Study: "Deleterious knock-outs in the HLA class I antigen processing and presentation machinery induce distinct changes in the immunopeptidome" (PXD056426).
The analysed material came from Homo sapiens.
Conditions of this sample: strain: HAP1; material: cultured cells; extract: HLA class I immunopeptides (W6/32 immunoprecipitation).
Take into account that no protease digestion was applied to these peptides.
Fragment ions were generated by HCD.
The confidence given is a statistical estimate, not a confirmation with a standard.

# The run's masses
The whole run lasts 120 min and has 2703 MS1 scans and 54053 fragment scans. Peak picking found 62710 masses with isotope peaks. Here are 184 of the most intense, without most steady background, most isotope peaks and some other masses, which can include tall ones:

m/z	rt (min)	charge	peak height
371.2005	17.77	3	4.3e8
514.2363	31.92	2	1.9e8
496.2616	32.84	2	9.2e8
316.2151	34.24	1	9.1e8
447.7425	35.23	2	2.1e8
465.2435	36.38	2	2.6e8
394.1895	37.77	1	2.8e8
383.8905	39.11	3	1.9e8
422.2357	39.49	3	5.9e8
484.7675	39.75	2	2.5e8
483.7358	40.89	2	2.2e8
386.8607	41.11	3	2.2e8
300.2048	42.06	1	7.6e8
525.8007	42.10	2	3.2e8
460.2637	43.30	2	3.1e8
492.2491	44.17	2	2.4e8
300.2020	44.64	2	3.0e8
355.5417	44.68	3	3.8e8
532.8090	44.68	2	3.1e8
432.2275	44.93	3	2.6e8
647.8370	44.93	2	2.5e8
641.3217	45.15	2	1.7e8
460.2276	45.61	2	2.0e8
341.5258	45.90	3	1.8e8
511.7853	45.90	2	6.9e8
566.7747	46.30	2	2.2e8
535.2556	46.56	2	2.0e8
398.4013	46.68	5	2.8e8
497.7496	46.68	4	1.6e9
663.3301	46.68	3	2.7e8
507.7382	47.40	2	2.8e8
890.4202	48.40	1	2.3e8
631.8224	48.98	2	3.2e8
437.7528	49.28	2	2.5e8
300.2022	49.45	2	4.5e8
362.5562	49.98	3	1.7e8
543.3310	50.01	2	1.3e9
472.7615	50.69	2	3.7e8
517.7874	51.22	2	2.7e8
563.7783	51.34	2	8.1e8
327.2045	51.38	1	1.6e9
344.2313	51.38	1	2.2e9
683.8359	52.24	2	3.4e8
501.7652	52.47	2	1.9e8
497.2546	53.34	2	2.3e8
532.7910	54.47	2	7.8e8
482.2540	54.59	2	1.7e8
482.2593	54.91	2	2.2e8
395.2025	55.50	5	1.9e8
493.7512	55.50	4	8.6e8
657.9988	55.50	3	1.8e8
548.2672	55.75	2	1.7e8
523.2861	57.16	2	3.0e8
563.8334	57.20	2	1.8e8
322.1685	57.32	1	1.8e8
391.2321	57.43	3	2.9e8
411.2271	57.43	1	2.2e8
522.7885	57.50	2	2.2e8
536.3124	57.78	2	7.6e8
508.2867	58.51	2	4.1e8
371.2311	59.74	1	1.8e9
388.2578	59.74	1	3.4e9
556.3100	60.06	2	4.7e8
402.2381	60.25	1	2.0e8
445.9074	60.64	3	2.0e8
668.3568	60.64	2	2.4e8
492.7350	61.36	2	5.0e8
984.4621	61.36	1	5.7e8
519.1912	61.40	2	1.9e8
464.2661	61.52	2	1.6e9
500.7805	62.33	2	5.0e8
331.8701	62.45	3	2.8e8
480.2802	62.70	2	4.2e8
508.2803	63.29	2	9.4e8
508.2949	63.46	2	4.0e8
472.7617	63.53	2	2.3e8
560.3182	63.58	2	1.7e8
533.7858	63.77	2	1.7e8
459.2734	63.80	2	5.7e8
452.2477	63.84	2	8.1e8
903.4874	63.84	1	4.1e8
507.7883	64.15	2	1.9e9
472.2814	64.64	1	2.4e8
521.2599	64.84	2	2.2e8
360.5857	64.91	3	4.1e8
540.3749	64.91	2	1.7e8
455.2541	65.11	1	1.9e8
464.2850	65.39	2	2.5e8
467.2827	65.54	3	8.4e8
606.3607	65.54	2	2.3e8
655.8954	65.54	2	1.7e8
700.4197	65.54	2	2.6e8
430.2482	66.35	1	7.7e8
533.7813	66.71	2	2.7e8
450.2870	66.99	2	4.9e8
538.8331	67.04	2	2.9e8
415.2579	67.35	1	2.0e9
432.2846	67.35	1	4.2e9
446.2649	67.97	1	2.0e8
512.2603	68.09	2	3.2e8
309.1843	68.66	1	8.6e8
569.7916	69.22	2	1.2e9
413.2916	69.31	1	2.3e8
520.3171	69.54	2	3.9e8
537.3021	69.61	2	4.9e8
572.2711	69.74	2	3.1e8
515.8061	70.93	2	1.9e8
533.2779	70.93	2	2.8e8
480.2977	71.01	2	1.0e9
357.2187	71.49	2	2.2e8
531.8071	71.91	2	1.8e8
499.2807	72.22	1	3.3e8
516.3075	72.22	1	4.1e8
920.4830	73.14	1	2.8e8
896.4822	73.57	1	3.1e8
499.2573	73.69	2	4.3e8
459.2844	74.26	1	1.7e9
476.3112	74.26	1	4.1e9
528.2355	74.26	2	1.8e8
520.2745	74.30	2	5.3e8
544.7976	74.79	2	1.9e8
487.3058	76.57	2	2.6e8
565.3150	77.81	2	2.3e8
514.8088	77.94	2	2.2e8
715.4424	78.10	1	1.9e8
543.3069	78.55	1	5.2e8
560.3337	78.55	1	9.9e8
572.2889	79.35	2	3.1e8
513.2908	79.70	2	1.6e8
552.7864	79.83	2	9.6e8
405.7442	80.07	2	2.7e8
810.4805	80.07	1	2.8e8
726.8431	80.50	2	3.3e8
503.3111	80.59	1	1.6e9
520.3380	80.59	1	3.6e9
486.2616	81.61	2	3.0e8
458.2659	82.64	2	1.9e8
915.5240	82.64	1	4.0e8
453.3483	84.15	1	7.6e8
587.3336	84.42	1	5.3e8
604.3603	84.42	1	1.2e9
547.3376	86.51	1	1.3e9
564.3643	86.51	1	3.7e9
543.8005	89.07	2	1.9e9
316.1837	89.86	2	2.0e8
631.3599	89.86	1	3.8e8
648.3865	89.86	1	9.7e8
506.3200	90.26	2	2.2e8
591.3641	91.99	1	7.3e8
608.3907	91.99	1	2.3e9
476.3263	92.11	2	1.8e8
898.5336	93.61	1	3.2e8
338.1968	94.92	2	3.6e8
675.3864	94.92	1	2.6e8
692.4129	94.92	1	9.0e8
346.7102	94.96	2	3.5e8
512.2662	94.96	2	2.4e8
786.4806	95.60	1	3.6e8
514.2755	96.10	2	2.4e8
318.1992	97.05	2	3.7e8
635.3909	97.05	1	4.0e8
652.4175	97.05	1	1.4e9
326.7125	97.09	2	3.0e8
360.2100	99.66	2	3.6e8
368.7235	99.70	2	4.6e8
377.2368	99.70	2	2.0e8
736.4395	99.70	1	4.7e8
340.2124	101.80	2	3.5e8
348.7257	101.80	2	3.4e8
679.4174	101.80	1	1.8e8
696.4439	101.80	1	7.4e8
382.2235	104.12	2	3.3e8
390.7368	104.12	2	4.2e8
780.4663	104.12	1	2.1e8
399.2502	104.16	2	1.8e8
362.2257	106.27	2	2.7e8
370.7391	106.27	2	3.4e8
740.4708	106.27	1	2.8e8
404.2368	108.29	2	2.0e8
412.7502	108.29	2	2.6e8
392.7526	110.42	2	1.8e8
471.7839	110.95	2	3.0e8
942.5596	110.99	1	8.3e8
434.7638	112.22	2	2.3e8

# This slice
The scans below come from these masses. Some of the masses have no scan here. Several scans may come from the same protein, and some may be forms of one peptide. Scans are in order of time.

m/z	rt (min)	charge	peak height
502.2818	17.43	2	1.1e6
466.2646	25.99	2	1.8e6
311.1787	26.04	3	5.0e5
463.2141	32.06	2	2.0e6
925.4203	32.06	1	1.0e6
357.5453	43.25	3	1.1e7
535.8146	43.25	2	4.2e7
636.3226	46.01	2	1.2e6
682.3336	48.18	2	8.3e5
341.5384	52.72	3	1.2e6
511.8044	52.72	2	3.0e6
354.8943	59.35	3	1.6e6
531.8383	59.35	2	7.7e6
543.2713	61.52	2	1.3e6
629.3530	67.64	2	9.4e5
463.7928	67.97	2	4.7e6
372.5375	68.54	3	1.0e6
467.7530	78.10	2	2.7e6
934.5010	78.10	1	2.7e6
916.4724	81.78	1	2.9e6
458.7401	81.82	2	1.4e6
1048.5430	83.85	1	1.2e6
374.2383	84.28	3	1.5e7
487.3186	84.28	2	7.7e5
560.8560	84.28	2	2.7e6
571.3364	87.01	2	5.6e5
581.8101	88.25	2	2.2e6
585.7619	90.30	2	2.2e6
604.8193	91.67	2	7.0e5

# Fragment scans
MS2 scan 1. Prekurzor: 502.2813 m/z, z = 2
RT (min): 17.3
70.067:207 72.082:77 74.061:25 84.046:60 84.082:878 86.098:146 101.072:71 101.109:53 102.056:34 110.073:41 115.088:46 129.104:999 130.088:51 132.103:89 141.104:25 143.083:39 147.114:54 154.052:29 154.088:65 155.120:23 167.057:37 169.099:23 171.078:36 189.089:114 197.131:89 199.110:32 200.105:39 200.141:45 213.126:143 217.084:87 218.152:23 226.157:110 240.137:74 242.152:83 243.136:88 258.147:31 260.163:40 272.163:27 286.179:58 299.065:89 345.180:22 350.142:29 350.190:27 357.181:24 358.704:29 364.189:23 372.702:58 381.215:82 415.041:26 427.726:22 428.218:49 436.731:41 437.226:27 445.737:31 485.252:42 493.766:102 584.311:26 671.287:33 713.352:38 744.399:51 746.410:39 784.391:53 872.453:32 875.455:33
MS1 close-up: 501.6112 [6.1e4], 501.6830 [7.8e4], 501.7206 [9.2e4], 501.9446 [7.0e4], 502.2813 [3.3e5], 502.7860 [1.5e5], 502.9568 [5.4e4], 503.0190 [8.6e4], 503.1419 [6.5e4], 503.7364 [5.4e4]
Possible identities:
1. KESKEAAQL, probability 99%
Protein: AP-1 complex subunit gamma-like 2 (AP1G2, O75843)
Explained peaks: 132.103 y1 | 260.163 y2 | 746.410 y7 | 875.455 y8 | 258.147 b2 | 345.180 b3 | 744.399 b7 | 372.702 b7(2+) | 872.453 b8 | 436.731 b8(2+) | 242.152 y2-H2O | 243.136 y2-NH3 | 240.137 b2-H2O | 584.311 b5-H2O | 364.189 b7-NH3(2+) | 427.726 b8-H2O(2+) | 428.218 b8-NH3(2+) | 101.109 a1 | 493.766 precursor-NH3(2+) | 84.046 imm. E-H2O | 84.082 imm. K-NH3 | 86.098 imm. L/I | 101.072 imm. Q | 102.056 imm. E | 437.226 b8(2+)+i

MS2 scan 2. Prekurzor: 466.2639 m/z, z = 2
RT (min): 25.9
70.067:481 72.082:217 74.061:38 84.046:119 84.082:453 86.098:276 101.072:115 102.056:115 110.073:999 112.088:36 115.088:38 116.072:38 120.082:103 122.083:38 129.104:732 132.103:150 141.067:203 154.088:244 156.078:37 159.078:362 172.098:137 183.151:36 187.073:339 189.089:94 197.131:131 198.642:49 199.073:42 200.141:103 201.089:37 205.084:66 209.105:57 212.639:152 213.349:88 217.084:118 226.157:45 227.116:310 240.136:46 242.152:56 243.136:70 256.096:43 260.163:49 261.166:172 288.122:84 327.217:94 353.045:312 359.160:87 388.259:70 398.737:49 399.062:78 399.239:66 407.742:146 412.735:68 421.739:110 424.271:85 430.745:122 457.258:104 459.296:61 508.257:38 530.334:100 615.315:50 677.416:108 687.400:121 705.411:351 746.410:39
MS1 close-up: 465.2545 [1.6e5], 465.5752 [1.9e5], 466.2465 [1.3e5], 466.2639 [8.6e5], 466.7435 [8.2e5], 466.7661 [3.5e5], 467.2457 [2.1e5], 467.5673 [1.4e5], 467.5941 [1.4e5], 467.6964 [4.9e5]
Possible identities:
1. RLGPPPSHA, probability 99%
Protein: PWWP domain-containing DNA repair factor 3A (PWWP3A, Q2TAK8)
Explained peaks: 227.116 y2 | 508.257 y5 | 327.217 b3 | 424.271 b4 | 212.639 b4(2+) | 261.166 b5(2+) | 705.411 b7 | 421.739 b8(2+) | 209.105 y2-H2O | 687.400 b7-H2O | 412.735 b8-H2O(2+) | 677.416 a7 | 457.258 precursor-H2O(2+) | 70.067 imm. P | 86.098 imm. L/I | 110.073 imm. H | 112.088 imm. R-NH3

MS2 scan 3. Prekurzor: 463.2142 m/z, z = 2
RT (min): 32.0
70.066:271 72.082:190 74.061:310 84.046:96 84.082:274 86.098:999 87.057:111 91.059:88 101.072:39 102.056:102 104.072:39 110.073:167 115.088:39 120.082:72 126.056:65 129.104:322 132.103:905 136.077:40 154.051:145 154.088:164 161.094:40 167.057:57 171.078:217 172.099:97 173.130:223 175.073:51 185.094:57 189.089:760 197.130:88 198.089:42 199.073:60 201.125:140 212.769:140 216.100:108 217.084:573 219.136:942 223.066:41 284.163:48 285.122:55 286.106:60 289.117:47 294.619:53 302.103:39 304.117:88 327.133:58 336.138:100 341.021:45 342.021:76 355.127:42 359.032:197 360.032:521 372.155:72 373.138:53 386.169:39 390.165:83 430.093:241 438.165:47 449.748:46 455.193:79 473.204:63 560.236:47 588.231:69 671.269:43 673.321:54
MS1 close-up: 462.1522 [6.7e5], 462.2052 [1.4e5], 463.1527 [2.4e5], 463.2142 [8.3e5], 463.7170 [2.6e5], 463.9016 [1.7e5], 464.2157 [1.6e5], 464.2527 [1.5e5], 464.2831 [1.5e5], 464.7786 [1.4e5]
Possible identities:
1. SESSNTTSL, probability 80%
2. SESNTSTSI, probability 20%
Different peptides fit this precursor.
Protein: Protein TALPID3 (KIAA0586, Q9BVV6), if the peptide is right
Explained peaks, taking the likeliest candidate: 132.103 y1 | 219.136 y2 | 217.084 b2 | 304.117 b3 | 201.125 y2-H2O | 199.073 b2-H2O | 286.106 b3-H2O | 373.138 b4-H2O | 588.231 b6-H2O | 189.089 a2 | 175.073 internal SS | 198.089 internal NT-H2O | 216.100 internal NT | 289.117 internal SSN | 390.165 internal SSNT | 74.061 imm. T | 84.046 imm. E-H2O | 86.098 imm. L/I | 87.057 imm. N | 102.056 imm. E

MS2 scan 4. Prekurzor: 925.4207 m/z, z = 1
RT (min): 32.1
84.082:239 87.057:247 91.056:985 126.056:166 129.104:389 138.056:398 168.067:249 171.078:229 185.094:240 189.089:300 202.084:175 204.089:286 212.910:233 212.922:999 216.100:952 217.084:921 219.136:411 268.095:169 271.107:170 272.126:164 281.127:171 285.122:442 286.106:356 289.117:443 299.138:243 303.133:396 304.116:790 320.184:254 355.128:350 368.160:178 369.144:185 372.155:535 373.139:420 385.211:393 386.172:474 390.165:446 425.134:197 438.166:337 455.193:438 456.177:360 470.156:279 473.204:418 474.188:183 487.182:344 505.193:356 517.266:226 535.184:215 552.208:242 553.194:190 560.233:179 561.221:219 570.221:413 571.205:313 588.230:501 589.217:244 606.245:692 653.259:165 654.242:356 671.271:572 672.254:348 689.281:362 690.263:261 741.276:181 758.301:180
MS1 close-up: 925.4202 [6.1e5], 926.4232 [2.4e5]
Possible identities:
1. SESSNTTSL, probability 99%
Protein: Protein TALPID3 (KIAA0586, Q9BVV6)
Explained peaks: 219.136 y2 | 320.184 y3 | 217.084 b2 | 304.116 b3 | 505.193 b5 | 606.245 b6 | 517.266 y5-H2O | 373.139 b4-H2O | 487.182 b5-H2O | 588.230 b6-H2O | 589.217 b6-NH3 | 689.281 b7-H2O | 690.263 b7-NH3 | 189.089 a2 | 271.107 internal SSN-H2O | 285.122 internal SNT-H2O | 289.117 internal SSN | 303.133 internal SNT | 390.165 internal SSNT | 87.057 imm. N

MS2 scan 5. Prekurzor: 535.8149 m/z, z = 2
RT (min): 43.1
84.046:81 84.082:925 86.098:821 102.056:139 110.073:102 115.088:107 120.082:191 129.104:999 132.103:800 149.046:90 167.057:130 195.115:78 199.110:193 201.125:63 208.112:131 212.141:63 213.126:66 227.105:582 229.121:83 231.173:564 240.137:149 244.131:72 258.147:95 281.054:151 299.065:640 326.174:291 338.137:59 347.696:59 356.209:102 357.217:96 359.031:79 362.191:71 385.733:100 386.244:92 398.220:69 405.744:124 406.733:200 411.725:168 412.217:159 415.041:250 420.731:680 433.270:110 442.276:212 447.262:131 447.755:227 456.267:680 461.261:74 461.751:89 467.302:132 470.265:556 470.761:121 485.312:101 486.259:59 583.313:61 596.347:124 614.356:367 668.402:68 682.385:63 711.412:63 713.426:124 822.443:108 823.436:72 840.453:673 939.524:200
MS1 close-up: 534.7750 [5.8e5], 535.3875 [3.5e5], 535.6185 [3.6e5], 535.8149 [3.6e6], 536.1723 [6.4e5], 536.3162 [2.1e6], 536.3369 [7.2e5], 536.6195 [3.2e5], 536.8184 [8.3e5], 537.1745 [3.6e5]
Possible identities:
1. KEKVEPEVL, probability 99%
Protein: Lysine-specific demethylase 5A (KDM5A, P29375)
Explained peaks: 132.103 y1 | 231.173 y2 | 258.147 b2 | 386.244 b3 | 485.312 b4 | 614.356 b5 | 711.412 b6 | 356.209 b6(2+) | 840.453 b7 | 420.731 b7(2+) | 939.524 b8 | 470.265 b8(2+) | 240.137 b2-H2O | 467.302 b4-H2O | 596.347 b5-H2O | 347.696 b6-NH3(2+) | 822.443 b7-H2O | 411.725 b7-H2O(2+) | 412.217 b7-NH3(2+) | 461.261 b8-H2O(2+) | 461.751 b8-NH3(2+) | 199.110 internal EP-CO | 201.125 internal VE-CO | 227.105 internal EP | 229.121 internal VE | 326.174 internal VEP | 357.217 internal EKV | 486.259 internal EKVE | 84.046 imm. E-H2O | 84.082 imm. K-NH3 | 86.098 imm. L/I | 102.056 imm. E | 470.761 b8(2+)+i | 823.436 b7-H2O+i

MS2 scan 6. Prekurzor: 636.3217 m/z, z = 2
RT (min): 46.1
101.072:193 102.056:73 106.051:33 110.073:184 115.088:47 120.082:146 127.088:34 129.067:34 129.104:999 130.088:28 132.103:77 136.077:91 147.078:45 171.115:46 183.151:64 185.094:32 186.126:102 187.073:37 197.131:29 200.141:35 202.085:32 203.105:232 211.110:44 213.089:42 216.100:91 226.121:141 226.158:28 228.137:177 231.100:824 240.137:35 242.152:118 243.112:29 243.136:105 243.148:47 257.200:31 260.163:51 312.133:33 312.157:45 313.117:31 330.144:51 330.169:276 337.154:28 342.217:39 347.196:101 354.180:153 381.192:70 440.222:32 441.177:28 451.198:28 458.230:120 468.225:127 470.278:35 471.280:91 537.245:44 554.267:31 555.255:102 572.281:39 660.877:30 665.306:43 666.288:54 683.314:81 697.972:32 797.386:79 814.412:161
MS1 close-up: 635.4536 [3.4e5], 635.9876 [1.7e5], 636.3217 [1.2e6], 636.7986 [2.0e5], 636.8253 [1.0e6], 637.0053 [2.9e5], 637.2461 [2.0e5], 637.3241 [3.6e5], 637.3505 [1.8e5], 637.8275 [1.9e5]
Possible identities:
1. TEVQPQQNSQL, probability 99%
Protein: Striatin (STRN, O43815)
Explained peaks: 132.103 y1 | 260.163 y2 | 347.196 y3 | 814.412 y7 | 231.100 b2 | 330.169 b3 | 458.230 b4 | 242.152 y2-H2O | 243.136 y2-NH3 | 797.386 y7-NH3 | 213.089 b2-H2O | 312.157 b3-H2O | 440.222 b4-H2O | 203.105 a2 | 312.133 internal QNS-H2O | 330.144 internal QNS | 354.180 internal QPQ | 468.225 internal PQQN | 555.255 internal PQQNS | 683.314 internal PQQNSQ | 101.072 imm. Q | 102.056 imm. E

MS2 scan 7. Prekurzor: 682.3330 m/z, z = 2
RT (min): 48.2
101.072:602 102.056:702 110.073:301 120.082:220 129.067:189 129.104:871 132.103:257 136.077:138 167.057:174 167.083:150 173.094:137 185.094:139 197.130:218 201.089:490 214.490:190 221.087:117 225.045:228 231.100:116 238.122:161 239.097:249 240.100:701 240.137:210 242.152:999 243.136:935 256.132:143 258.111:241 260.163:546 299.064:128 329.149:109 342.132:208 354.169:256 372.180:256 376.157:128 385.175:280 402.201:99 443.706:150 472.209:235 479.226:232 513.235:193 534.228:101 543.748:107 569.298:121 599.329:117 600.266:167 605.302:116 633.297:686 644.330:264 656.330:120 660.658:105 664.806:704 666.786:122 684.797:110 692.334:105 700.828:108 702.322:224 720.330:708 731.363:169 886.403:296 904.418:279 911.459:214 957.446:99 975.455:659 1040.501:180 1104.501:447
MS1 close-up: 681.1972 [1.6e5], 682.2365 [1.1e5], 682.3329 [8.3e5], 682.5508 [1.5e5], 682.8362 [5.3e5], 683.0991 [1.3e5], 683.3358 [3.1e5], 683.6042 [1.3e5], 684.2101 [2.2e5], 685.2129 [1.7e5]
Possible identities:
1. KEM[Oxidation]EVSPSAEQL, probability 99%
Protein: Huntingtin (HTT, P42858)
Explained peaks: 132.103 y1 | 260.163 y2 | 644.330 y6 | 731.363 y7 | 534.228 b4 | 633.297 b5 | 720.330 b6 | 904.418 b8 | 975.455 b9 | 1104.501 b10 | 242.152 y2-H2O | 243.136 y2-NH3 | 372.180 y3-NH3 | 240.137 b2-H2O | 569.298 b5-CH4SO | 656.330 b6-CH4SO | 702.322 b6-H2O | 886.403 b8-H2O | 443.706 b8-H2O(2+) | 911.459 b9-CH4SO | 957.446 b9-H2O | 479.226 b9-H2O(2+) | 1040.501 b10-CH4SO | 543.748 b10-H2O(2+) | 605.302 a5 | 692.334 a6 | 238.122 internal PSA-H2O | 256.132 internal PSA | 329.149 internal AEQ | 376.157 internal M[Oxidation]EV | 385.175 internal PSAE | 513.235 internal PSAEQ | 101.072 imm. Q | 102.056 imm. E

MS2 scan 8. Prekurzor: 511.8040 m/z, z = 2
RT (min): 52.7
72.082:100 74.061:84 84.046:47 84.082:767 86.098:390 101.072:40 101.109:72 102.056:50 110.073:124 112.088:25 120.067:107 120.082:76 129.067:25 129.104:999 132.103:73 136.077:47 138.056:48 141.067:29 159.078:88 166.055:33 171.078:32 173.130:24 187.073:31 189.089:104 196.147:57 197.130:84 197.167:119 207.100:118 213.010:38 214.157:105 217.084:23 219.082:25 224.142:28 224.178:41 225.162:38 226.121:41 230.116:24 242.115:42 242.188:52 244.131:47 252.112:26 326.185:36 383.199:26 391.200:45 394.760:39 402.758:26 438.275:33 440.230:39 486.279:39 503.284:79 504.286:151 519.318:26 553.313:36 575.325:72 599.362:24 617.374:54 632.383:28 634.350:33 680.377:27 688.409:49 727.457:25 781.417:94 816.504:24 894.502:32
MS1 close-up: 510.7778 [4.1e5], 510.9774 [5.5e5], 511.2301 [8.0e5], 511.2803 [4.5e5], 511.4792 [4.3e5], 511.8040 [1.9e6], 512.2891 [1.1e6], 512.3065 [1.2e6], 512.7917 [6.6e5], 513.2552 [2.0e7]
Possible identities:
1. KLFDKIAST, probability 99%
Protein: Phosphatidylinositol 4-phosphate 3-kinase C2 domain-containing subunit alpha (PIK3C2A, O00443)
Explained peaks: 120.067 y1 | 207.100 y2 | 519.318 y5 | 634.350 y6 | 781.417 y7 | 894.502 y8 | 242.188 b2 | 504.286 b4 | 632.383 b5 | 816.504 b7 | 102.056 y1-H2O | 189.089 y2-H2O | 224.178 b2-H2O | 225.162 b2-NH3 | 486.279 b4-H2O | 244.131 b4-NH3(2+) | 727.457 b6-H2O | 101.109 a1 | 503.284 precursor-NH3(2+) | 391.200 internal FDK | 74.061 imm. T | 84.082 imm. K-NH3 | 86.098 imm. L/I | 120.082 imm. F

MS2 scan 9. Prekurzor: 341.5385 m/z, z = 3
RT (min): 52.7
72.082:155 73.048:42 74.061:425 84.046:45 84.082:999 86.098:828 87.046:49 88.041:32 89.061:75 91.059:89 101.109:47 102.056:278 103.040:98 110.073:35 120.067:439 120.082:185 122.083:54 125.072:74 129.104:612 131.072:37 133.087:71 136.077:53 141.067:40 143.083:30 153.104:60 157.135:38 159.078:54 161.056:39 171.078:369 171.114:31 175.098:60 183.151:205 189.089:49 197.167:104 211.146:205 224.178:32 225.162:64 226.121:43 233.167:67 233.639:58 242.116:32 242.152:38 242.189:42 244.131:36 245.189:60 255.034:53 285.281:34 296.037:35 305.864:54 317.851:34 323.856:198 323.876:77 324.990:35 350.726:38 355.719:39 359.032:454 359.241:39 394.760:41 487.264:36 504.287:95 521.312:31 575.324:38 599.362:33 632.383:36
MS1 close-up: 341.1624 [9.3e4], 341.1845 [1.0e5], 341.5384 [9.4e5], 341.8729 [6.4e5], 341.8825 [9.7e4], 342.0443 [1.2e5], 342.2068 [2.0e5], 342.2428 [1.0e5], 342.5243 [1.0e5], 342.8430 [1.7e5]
The same neutral mass as scan 8, in a different charge state and at about the same time. Recurring here: scan 8's b2, b4, b5 and y1.
Possible identities:
1. KLFDKIAST, probability 98%
Protein: Phosphatidylinositol 4-phosphate 3-kinase C2 domain-containing subunit alpha (PIK3C2A, O00443)
Explained peaks: 120.067 y1 | 242.189 b2 | 504.287 b4 | 632.383 b5 | 102.056 y1-H2O | 189.089 y2-H2O | 224.178 b2-H2O | 225.162 b2-NH3 | 487.264 b4-NH3 | 244.131 b4-NH3(2+) | 101.109 a1 | 74.061 imm. T | 84.082 imm. K-NH3 | 86.098 imm. L/I | 88.041 imm. D | 120.082 imm. F

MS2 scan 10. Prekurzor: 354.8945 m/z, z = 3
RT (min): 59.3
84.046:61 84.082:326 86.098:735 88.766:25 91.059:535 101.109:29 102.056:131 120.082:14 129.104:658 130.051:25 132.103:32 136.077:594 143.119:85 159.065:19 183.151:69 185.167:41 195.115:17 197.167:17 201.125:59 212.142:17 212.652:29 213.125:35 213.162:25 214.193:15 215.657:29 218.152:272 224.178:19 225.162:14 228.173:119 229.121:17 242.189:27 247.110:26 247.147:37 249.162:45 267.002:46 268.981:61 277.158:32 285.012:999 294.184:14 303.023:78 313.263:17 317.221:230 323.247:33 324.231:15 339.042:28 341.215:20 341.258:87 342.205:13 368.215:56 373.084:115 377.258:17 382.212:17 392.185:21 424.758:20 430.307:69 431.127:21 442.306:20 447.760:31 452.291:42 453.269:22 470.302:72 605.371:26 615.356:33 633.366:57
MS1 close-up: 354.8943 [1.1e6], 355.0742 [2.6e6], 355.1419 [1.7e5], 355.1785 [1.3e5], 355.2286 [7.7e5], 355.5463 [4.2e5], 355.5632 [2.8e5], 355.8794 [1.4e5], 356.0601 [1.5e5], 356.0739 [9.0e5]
Possible identities:
1. KLVEYIVKA, probability 99%
Protein: PWWP domain-containing DNA repair factor 3A (PWWP3A, Q2TAK8)
Explained peaks: 218.152 y2 | 317.221 y3 | 430.307 y4 | 215.657 y4(2+) | 242.189 b2 | 341.258 b3 | 470.302 b4 | 633.366 b5 | 201.125 y2-NH3 | 224.178 b2-H2O | 225.162 b2-NH3 | 323.247 b3-H2O | 324.231 b3-NH3 | 452.291 b4-H2O | 615.356 b5-H2O | 101.109 a1 | 214.193 a2 | 313.263 a3 | 442.306 a4 | 605.371 a5 | 342.205 internal LVE | 392.185 internal VEY | 84.046 imm. E-H2O | 84.082 imm. K-NH3 | 86.098 imm. L/I | 102.056 imm. E | 136.077 imm. Y

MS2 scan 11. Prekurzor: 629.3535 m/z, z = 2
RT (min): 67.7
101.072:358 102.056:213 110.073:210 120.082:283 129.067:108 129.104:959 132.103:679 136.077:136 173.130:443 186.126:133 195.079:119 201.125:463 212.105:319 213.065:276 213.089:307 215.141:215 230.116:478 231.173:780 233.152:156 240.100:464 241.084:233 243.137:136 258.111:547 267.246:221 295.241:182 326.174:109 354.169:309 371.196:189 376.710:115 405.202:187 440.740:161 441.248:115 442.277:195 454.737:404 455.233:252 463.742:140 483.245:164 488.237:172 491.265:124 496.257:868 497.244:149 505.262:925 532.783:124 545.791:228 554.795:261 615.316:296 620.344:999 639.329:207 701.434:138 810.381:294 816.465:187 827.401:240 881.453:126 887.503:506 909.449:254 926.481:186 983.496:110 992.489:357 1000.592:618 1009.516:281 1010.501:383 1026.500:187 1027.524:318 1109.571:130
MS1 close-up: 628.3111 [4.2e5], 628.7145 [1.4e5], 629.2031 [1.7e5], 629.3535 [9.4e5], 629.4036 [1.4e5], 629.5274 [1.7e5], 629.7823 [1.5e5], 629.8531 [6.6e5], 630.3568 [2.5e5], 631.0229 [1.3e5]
Possible identities:
1. QELADRNVTVL, probability 99%
Protein: Origin recognition complex subunit 5 (ORC5, O43913)
Explained peaks: 132.103 y1 | 231.173 y2 | 701.434 y6 | 816.465 y7 | 887.503 y8 | 1000.592 y9 | 258.111 b2 | 371.196 b3 | 827.401 b7 | 926.481 b8 | 463.742 b8(2+) | 1027.524 b9 | 240.100 b2-H2O | 241.084 b2-NH3 | 354.169 b3-NH3 | 810.381 b7-NH3 | 405.202 b7-H2O(2+) | 909.449 b8-NH3 | 454.737 b8-H2O(2+) | 455.233 b8-NH3(2+) | 1009.516 b9-H2O | 1010.501 b9-NH3 | 505.262 b9-H2O(2+) | 1109.571 b10-NH3 | 554.795 b10-H2O(2+) | 101.072 a1 | 230.116 a2 | 620.344 precursor-H2O(2+) | 173.130 internal VT-CO | 201.125 internal VT | 215.141 internal EL-CO | 243.137 internal EL | 102.056 imm. E

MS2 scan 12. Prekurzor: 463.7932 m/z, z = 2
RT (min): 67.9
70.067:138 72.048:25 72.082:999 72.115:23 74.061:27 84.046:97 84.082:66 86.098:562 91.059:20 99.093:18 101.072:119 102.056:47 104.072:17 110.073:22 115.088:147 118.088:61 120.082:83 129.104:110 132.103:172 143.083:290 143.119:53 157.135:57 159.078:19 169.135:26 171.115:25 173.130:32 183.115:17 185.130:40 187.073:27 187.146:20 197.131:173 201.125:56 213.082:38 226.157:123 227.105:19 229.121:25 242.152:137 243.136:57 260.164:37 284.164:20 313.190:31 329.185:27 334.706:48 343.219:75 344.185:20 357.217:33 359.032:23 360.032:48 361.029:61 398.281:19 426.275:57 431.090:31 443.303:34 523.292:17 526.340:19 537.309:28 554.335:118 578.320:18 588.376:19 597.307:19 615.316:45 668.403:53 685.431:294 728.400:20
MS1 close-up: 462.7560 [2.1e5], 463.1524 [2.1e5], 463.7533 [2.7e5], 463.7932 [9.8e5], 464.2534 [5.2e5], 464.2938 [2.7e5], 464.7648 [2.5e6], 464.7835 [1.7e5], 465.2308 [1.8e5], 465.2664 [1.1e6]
Possible identities:
1. AAVPKSLQL, probability 99%
Protein: AP-1 complex subunit gamma-like 2 (AP1G2, O75843)
Explained peaks: 132.103 y1 | 260.164 y2 | 588.376 y5 | 685.431 y6 | 343.219 y6(2+) | 143.083 b2 | 242.152 b3 | 554.335 b6 | 243.136 y2-NH3 | 668.403 y6-NH3 | 334.706 y6-NH3(2+) | 537.309 b6-NH3 | 115.088 a2 | 526.340 a6 | 143.119 internal AV-CO | 169.135 internal VP-CO | 171.115 internal AV | 173.130 internal SL-CO | 183.115 internal SL-H2O | 197.131 internal VP | 201.125 internal SL | 226.157 internal PK | 313.190 internal PKS | 329.185 internal SLQ | 426.275 internal PKSL | 70.067 imm. P | 72.082 imm. V | 84.046 imm. Q-NH3 | 84.082 imm. K-NH3 | 86.098 imm. L/I | 101.072 imm. Q

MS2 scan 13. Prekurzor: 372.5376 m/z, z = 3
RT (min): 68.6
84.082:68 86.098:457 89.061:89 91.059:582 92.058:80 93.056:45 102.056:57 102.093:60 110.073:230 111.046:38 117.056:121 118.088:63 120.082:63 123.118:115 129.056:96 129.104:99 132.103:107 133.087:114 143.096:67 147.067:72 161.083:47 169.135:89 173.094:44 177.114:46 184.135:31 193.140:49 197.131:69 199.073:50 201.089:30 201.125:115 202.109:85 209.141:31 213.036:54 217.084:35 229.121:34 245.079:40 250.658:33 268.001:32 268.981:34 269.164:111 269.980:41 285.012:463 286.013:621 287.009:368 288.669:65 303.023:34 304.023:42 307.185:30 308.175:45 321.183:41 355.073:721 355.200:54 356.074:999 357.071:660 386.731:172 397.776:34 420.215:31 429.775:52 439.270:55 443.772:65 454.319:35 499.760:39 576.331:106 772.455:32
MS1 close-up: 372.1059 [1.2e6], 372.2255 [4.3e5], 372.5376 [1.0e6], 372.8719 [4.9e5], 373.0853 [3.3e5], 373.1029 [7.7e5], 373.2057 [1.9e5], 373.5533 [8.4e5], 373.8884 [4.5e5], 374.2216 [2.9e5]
Possible identities:
1. VEDPVHGIHL, probability 99%
Protein: Protein PRRC1 (PRRC1, Q96M27)
Explained peaks: 132.103 y1 | 269.164 y2 | 439.270 y4 | 576.331 y5 | 288.669 y5(2+) | 772.455 y7 | 386.731 y7(2+) | 229.121 b2 | 499.760 y9-H2O(2+) | 201.125 a2 | 86.098 imm. L/I | 102.056 imm. E | 110.073 imm. H

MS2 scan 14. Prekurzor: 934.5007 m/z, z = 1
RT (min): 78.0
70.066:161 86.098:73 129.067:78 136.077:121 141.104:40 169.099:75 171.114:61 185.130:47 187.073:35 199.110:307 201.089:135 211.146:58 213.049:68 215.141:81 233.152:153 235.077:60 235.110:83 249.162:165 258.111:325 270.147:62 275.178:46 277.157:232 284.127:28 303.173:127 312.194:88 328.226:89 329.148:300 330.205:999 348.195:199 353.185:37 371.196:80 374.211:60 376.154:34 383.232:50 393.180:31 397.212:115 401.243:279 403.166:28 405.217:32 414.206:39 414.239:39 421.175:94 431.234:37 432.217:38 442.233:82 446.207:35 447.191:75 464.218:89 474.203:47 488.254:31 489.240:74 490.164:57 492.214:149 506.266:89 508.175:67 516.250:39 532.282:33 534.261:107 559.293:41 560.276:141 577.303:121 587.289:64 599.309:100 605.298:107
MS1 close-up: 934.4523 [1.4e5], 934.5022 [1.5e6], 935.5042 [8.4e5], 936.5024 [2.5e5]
Possible identities:
1. YLAGEAPTL, probability 99%
Protein: Valine--tRNA ligase (VARS1, P26640)
Explained peaks: 233.152 y2 | 330.205 y3 | 401.243 y4 | 277.157 b2 | 348.195 b3 | 405.217 b4 | 534.261 b5 | 605.298 b6 | 215.141 y2-H2O | 312.194 y3-H2O | 383.232 y4-H2O | 516.250 b5-H2O | 249.162 a2 | 506.266 a5 | 577.303 a6 | 129.067 internal AG | 141.104 internal AP-CO | 169.099 internal AP | 171.114 internal PT-CO | 185.130 internal LA | 187.073 internal GE | 199.110 internal PT | 201.089 internal EA | 258.111 internal AGE | 270.147 internal APT | 329.148 internal AGEA | 371.196 internal LAGE | 70.066 imm. P | 86.098 imm. L/I | 136.077 imm. Y

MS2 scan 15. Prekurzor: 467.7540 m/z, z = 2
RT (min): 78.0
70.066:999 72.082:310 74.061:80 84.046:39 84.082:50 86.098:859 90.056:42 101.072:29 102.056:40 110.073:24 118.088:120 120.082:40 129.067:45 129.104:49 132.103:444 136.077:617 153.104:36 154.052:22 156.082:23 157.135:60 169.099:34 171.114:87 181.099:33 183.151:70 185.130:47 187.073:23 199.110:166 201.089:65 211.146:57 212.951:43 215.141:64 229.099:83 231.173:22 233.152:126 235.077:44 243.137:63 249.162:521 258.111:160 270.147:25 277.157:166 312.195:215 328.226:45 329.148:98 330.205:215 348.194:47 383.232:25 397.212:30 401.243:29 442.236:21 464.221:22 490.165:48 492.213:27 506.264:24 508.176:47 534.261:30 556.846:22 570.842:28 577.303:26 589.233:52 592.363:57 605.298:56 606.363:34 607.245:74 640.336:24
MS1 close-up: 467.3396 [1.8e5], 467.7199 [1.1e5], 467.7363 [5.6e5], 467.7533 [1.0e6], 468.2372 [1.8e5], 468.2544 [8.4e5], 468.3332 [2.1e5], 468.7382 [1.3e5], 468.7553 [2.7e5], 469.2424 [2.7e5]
Same neutral mass as scan 14, in a different charge state and at about the same time. Shared peaks include that scan's b2, b3, b5, b6, y2, y3 and y4.
Possible identities:
1. YLAGEAPTL, probability 99%
Protein: Valine--tRNA ligase (VARS1, P26640)
Explained peaks: 132.103 y1 | 233.152 y2 | 330.205 y3 | 401.243 y4 | 277.157 b2 | 348.194 b3 | 534.261 b5 | 605.298 b6 | 215.141 y2-H2O | 312.195 y3-H2O | 383.232 y4-H2O | 640.336 y7-H2O | 249.162 a2 | 506.264 a5 | 577.303 a6 | 101.072 internal AG-CO | 129.067 internal AG | 157.135 internal LA-CO | 169.099 internal AP | 171.114 internal PT-CO | 181.099 internal PT-H2O | 185.130 internal LA | 187.073 internal GE | 199.110 internal PT | 201.089 internal EA | 258.111 internal AGE | 270.147 internal APT | 329.148 internal AGEA | 70.066 imm. P | 74.061 imm. T | 84.046 imm. E-H2O | 86.098 imm. L/I | 102.056 imm. E | 136.077 imm. Y

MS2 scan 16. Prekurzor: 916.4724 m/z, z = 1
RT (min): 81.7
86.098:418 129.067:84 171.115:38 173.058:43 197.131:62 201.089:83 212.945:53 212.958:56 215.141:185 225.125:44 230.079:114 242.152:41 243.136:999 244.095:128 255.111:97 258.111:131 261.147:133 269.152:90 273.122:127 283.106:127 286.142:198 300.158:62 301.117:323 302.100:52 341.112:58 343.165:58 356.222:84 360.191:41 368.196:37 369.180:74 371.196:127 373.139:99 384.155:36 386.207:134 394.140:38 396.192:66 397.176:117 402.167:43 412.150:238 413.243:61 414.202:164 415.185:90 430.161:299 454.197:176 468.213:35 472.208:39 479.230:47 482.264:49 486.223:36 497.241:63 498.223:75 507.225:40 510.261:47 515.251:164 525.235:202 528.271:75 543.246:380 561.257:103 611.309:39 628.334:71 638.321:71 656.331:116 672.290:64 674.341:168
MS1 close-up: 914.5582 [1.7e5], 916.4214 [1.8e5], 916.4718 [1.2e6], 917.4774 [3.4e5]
Possible identities:
1. IEIGDGAEL, probability 95%
Protein: Twinfilin-2 (TWF2, Q6IBS0)
Explained peaks: 261.147 y2 | 561.257 y6 | 674.341 y7 | 243.136 b2 | 356.222 b3 | 413.243 b4 | 528.271 b5 | 656.331 b7 | 371.196 y4-H2O | 486.223 y5-H2O | 543.246 y6-H2O | 510.261 b5-H2O | 638.321 b7-H2O | 215.141 a2 | 628.334 a7 | 230.079 internal GDG | 244.095 internal DGA | 258.111 internal GAE | 286.142 internal IGD | 300.158 internal EIG | 301.117 internal GDGA | 343.165 internal IGDG | 373.139 internal DGAE | 415.185 internal EIGD | 86.098 imm. L/I

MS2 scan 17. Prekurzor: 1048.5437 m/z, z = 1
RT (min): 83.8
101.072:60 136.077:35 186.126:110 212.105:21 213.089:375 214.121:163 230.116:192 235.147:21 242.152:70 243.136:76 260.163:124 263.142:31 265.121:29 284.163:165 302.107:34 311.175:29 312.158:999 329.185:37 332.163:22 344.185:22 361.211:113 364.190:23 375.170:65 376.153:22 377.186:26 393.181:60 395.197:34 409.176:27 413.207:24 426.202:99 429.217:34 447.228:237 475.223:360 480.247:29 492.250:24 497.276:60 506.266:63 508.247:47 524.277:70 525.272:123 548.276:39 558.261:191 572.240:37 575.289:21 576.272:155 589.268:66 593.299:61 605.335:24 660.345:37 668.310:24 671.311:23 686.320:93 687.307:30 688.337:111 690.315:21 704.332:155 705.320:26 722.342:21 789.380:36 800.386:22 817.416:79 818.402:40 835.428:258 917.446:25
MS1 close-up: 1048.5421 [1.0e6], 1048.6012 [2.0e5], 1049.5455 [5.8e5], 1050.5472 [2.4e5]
Possible identities:
1. NVPDVYTQI, probability 99%
Protein: Sperm-associated antigen 16 protein (SPAG16, Q8N0X2)
Explained peaks: 260.163 y2 | 361.211 y3 | 524.277 y4 | 835.428 y7 | 214.121 b2 | 311.175 b3 | 426.202 b4 | 525.272 b5 | 688.337 b6 | 789.380 b7 | 917.446 b8 | 242.152 y2-H2O | 506.266 y4-H2O | 605.335 y5-H2O | 817.416 y7-H2O | 818.402 y7-NH3 | 409.176 b4-NH3 | 508.247 b5-NH3 | 671.311 b6-NH3 | 186.126 a2 | 497.276 a5 | 660.345 a6 | 312.158 internal VPD | 364.190 internal VYT | 375.170 internal YTQ-H2O | 393.181 internal YTQ | 475.223 internal PDVY | 492.250 internal VYTQ | 576.272 internal PDVYT | 704.332 internal PDVYTQ | 101.072 imm. Q | 136.077 imm. Y

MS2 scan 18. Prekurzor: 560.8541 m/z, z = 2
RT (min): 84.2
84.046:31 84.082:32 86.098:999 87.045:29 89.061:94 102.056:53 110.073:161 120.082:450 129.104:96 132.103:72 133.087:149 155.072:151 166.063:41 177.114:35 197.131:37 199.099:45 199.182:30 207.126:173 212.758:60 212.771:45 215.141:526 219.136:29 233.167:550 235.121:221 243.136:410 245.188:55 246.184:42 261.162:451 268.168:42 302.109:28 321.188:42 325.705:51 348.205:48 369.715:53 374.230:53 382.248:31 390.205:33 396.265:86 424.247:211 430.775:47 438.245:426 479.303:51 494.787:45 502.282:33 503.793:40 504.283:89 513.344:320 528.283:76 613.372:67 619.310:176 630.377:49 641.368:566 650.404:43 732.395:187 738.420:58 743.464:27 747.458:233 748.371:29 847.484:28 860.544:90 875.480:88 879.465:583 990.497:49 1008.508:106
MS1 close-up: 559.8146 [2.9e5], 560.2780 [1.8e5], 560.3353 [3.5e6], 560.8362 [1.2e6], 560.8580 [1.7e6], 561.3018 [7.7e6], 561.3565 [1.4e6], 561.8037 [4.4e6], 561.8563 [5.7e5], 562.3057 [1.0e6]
Possible identities:
1. FLLPHPGLKV, probability 99%
Protein: Atlastin-1 (ATL1, Q8WXF7) (or a close relative)
Explained peaks: 246.184 y2 | 513.344 y5 | 650.404 y6 | 325.705 y6(2+) | 747.458 y7 | 374.230 y7(2+) | 860.544 y8 | 430.775 y8(2+) | 261.162 b2 | 233.167 a2 | 207.126 internal PH-CO | 235.121 internal PH | 268.168 internal PGL | 348.205 internal LPH | 396.265 internal PGLK | 502.282 internal PHPGL | 630.377 internal PHPGLK | 84.082 imm. K-NH3 | 86.098 imm. L/I | 110.073 imm. H | 120.082 imm. F

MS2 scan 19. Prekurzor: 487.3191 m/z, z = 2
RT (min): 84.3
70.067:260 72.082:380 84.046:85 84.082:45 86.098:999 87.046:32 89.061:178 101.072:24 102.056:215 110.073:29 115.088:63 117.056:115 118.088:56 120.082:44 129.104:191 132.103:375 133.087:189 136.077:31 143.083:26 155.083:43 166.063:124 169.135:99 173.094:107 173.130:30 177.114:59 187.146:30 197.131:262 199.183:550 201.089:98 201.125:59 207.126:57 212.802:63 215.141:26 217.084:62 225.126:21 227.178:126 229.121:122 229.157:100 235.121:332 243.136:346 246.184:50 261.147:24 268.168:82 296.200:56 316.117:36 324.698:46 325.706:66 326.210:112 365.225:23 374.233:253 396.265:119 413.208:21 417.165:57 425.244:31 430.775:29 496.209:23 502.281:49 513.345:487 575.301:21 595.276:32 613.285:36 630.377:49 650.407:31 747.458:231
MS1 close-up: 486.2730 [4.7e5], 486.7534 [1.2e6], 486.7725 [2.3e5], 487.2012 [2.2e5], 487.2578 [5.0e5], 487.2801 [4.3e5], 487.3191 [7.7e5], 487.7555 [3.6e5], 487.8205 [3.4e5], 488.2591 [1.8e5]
Against scan 18, the neutral mass is about 147.07 Da lighter. The peaks in common include that scan's y2, y5, y6, y6(2+), y7, y7(2+) and y8(2+).
Possible identities:
1. LLPHPGLKV, probability 99%
Protein: Atlastin-1 (ATL1, Q8WXF7) (or a close relative)
Explained peaks: 118.088 y1 | 246.184 y2 | 513.345 y5 | 650.407 y6 | 325.706 y6(2+) | 747.458 y7 | 374.233 y7(2+) | 430.775 y8(2+) | 227.178 b2 | 229.157 y2-NH3 | 199.183 a2 | 155.083 internal PG | 207.126 internal PH-CO | 235.121 internal PH | 268.168 internal PGL | 396.265 internal PGLK | 502.281 internal PHPGL | 630.377 internal PHPGLK | 70.067 imm. P | 72.082 imm. V | 84.082 imm. K-NH3 | 86.098 imm. L/I | 110.073 imm. H

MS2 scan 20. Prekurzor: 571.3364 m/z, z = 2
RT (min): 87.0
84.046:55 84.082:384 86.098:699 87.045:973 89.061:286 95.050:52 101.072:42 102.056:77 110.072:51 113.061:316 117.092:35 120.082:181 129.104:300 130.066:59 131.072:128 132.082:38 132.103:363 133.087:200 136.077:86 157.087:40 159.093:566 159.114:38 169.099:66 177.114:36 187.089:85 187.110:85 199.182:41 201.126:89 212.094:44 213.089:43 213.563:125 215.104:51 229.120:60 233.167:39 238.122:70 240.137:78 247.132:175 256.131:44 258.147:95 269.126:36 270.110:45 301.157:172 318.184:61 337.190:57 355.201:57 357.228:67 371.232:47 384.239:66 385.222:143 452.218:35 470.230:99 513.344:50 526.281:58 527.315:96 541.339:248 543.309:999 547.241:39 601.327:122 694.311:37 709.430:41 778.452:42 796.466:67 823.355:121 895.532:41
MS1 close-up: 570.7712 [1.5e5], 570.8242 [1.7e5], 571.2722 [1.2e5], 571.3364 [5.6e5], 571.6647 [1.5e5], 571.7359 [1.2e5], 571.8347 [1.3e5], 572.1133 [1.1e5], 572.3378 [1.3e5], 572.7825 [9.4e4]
Possible identities:
1. KELGIPASVDL, probability 99%
Protein: Striatin (STRN, O43815)
Explained peaks: 132.103 y1 | 247.132 y2 | 601.327 y6 | 258.147 b2 | 371.232 b3 | 541.339 b5 | 709.430 b7 | 796.466 b8 | 895.532 b9 | 229.120 y2-H2O | 240.137 b2-H2O | 778.452 b8-H2O | 513.344 a5 | 238.122 internal PAS-H2O | 256.131 internal PAS | 355.201 internal PASV | 470.230 internal PASVD | 84.046 imm. E-H2O | 84.082 imm. K-NH3 | 86.098 imm. L/I | 102.056 imm. E

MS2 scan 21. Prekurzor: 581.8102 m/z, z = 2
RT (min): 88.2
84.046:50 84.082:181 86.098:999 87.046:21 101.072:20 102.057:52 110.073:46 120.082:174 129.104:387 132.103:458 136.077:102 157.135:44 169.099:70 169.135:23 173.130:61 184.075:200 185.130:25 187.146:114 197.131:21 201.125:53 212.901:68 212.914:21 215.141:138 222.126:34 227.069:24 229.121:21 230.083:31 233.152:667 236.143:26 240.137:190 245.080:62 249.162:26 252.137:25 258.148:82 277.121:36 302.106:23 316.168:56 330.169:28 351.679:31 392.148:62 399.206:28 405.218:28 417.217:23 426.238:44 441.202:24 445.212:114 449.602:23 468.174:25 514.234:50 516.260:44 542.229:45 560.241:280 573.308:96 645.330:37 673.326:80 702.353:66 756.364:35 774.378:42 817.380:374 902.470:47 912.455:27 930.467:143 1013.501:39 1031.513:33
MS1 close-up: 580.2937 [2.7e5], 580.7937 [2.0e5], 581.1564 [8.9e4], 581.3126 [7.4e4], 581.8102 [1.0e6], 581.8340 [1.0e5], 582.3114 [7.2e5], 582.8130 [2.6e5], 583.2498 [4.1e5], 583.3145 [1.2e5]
Possible identities:
1. KEPAFEDITL, probability 99%
Protein: Pre-mRNA-processing factor 40 homolog A (PRPF40A, O75400)
Explained peaks: 132.103 y1 | 233.152 y2 | 258.148 b2 | 426.238 b4 | 573.308 b5 | 702.353 b6 | 351.679 b6(2+) | 817.380 b7 | 930.467 b8 | 1031.513 b9 | 516.260 b9(2+) | 215.141 y2-H2O | 240.137 b2-H2O | 912.455 b8-H2O | 1013.501 b9-H2O | 902.470 a8 | 169.099 internal PA | 201.125 internal DI-CO | 227.069 internal ED-H2O | 229.121 internal DI | 245.080 internal ED | 277.121 internal FE | 316.168 internal PAF | 330.169 internal DIT | 392.148 internal FED | 445.212 internal EPAF | 560.241 internal PAFED | 673.326 internal PAFEDI | 84.046 imm. E-H2O | 84.082 imm. K-NH3 | 86.098 imm. L/I | 102.057 imm. E | 120.082 imm. F

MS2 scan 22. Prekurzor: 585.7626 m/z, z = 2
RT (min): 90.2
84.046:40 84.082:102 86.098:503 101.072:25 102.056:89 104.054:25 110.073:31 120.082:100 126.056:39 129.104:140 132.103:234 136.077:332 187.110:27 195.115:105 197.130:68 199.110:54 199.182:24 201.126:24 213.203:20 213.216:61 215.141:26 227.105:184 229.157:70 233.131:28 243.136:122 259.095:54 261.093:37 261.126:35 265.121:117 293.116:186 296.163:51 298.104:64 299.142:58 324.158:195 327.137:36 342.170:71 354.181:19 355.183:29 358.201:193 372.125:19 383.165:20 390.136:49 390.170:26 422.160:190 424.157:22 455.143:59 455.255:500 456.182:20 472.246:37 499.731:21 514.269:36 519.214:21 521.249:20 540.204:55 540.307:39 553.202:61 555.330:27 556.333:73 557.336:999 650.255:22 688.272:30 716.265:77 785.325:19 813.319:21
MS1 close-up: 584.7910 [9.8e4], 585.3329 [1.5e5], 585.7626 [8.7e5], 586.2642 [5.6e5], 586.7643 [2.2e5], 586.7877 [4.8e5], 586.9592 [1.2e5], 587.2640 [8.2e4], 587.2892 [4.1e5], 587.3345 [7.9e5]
Possible identities:
1. YEEMYPPEI, probability 99%
Protein: G2/mitotic-specific cyclin-B1 (CCNB1, P14635)
Explained peaks: 132.103 y1 | 358.201 y3 | 455.255 y4 | 293.116 b2 | 422.160 b3 | 553.202 b4 | 716.265 b5 | 813.319 b6 | 243.136 y2-H2O | 265.121 a2 | 688.272 a5 | 785.325 a6 | 195.115 internal PP | 199.110 internal PE-CO | 227.105 internal PE | 233.131 internal YP-CO | 259.095 internal EE | 261.093 internal EM | 261.126 internal YP | 324.158 internal PPE | 372.125 internal EEM-H2O | 390.136 internal EEM | 424.157 internal EMY | 84.046 imm. E-H2O | 86.098 imm. L/I | 102.056 imm. E | 104.054 imm. M | 136.077 imm. Y

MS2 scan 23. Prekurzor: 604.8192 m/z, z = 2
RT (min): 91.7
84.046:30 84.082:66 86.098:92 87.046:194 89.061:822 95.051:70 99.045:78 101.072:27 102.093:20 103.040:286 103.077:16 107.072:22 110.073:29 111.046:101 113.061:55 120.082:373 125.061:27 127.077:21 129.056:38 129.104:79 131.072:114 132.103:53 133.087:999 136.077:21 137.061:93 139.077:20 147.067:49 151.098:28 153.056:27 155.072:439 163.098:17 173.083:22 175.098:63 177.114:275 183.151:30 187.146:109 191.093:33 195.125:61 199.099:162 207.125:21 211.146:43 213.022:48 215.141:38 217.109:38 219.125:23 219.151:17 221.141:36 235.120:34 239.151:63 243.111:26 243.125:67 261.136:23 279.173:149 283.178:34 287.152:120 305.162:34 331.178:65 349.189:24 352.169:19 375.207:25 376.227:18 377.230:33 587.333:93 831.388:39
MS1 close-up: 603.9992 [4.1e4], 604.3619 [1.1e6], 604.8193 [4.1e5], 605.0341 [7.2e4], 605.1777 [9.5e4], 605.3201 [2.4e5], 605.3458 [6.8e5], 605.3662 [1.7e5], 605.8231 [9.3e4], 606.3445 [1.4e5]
Possible identities:
1. TLSESANQVFL, probability 90%
Protein: Ribosomal protein S6 kinase beta-1 (RPS6KB1, P23443)
Explained peaks: 132.103 y1 | 279.173 y2 | 215.141 b2 | 831.388 b8 | 187.146 a2 | 84.046 imm. E-H2O | 86.098 imm. L/I | 101.072 imm. Q | 120.082 imm. F

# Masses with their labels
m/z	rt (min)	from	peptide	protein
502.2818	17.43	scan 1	KESKEAAQL	AP1G2
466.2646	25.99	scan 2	RLGPPPSHA	PWWP3A
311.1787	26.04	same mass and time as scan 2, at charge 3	RLGPPPSHA	PWWP3A
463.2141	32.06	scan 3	SESSNTTSL (uncertain)	KIAA0586, if the peptide is right
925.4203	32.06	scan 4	SESSNTTSL	KIAA0586
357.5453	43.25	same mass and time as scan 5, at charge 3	KEKVEPEVL	KDM5A
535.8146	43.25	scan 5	KEKVEPEVL	KDM5A
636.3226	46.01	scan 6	TEVQPQQNSQL	STRN
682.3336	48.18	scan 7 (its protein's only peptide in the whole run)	KEM[Oxidation]EVSPSAEQL	HTT (rests on one peptide)
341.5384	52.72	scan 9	KLFDKIAST	PIK3C2A
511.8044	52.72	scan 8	KLFDKIAST	PIK3C2A
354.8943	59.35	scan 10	KLVEYIVKA	PWWP3A
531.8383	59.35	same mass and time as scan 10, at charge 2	KLVEYIVKA	PWWP3A
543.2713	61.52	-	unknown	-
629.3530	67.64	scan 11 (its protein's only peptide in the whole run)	QELADRNVTVL	ORC5 (rests on one peptide)
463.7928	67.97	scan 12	AAVPKSLQL	AP1G2
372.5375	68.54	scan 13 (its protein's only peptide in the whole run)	VEDPVHGIHL	PRRC1 (rests on one peptide)
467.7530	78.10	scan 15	YLAGEAPTL	VARS1
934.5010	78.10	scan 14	YLAGEAPTL	VARS1
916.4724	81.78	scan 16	IEIGDGAEL	TWF2
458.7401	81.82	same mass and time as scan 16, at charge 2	IEIGDGAEL	TWF2
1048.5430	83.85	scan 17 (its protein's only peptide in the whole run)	NVPDVYTQI	SPAG16 (rests on one peptide)
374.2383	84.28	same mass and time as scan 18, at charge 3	FLLPHPGLKV	ATL1 (or a close relative)
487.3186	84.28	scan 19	LLPHPGLKV	ATL1 (or a close relative)
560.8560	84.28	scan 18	FLLPHPGLKV	ATL1 (or a close relative)
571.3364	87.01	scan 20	KELGIPASVDL	STRN
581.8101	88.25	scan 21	KEPAFEDITL	PRPF40A
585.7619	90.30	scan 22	YEEMYPPEI	CCNB1
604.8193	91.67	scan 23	TLSESANQVFL	RPS6KB1

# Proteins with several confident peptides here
- Scans 1 and 12: 2 peptides of AP-1 complex subunit gamma-like 2 (AP1G2, O75843). These scans cover residues 600-608 and 715-723 of its 785 residues.
- Scans 2 and 10: 2 peptides of PWWP domain-containing DNA repair factor 3A (PWWP3A, Q2TAK8). These scans cover residues 344-352 and 574-582 of its 710 residues.
- Scans 6 and 20: 2 peptides of Striatin (STRN, O43815). These scans cover residues 143-153 and 612-622 of its 780 residues.
- Scans 18 and 19: 2 peptides of Atlastin-1 (ATL1, Q8WXF7). These scans cover residues 267-276 of its 558 residues. Each could also come from a close relative.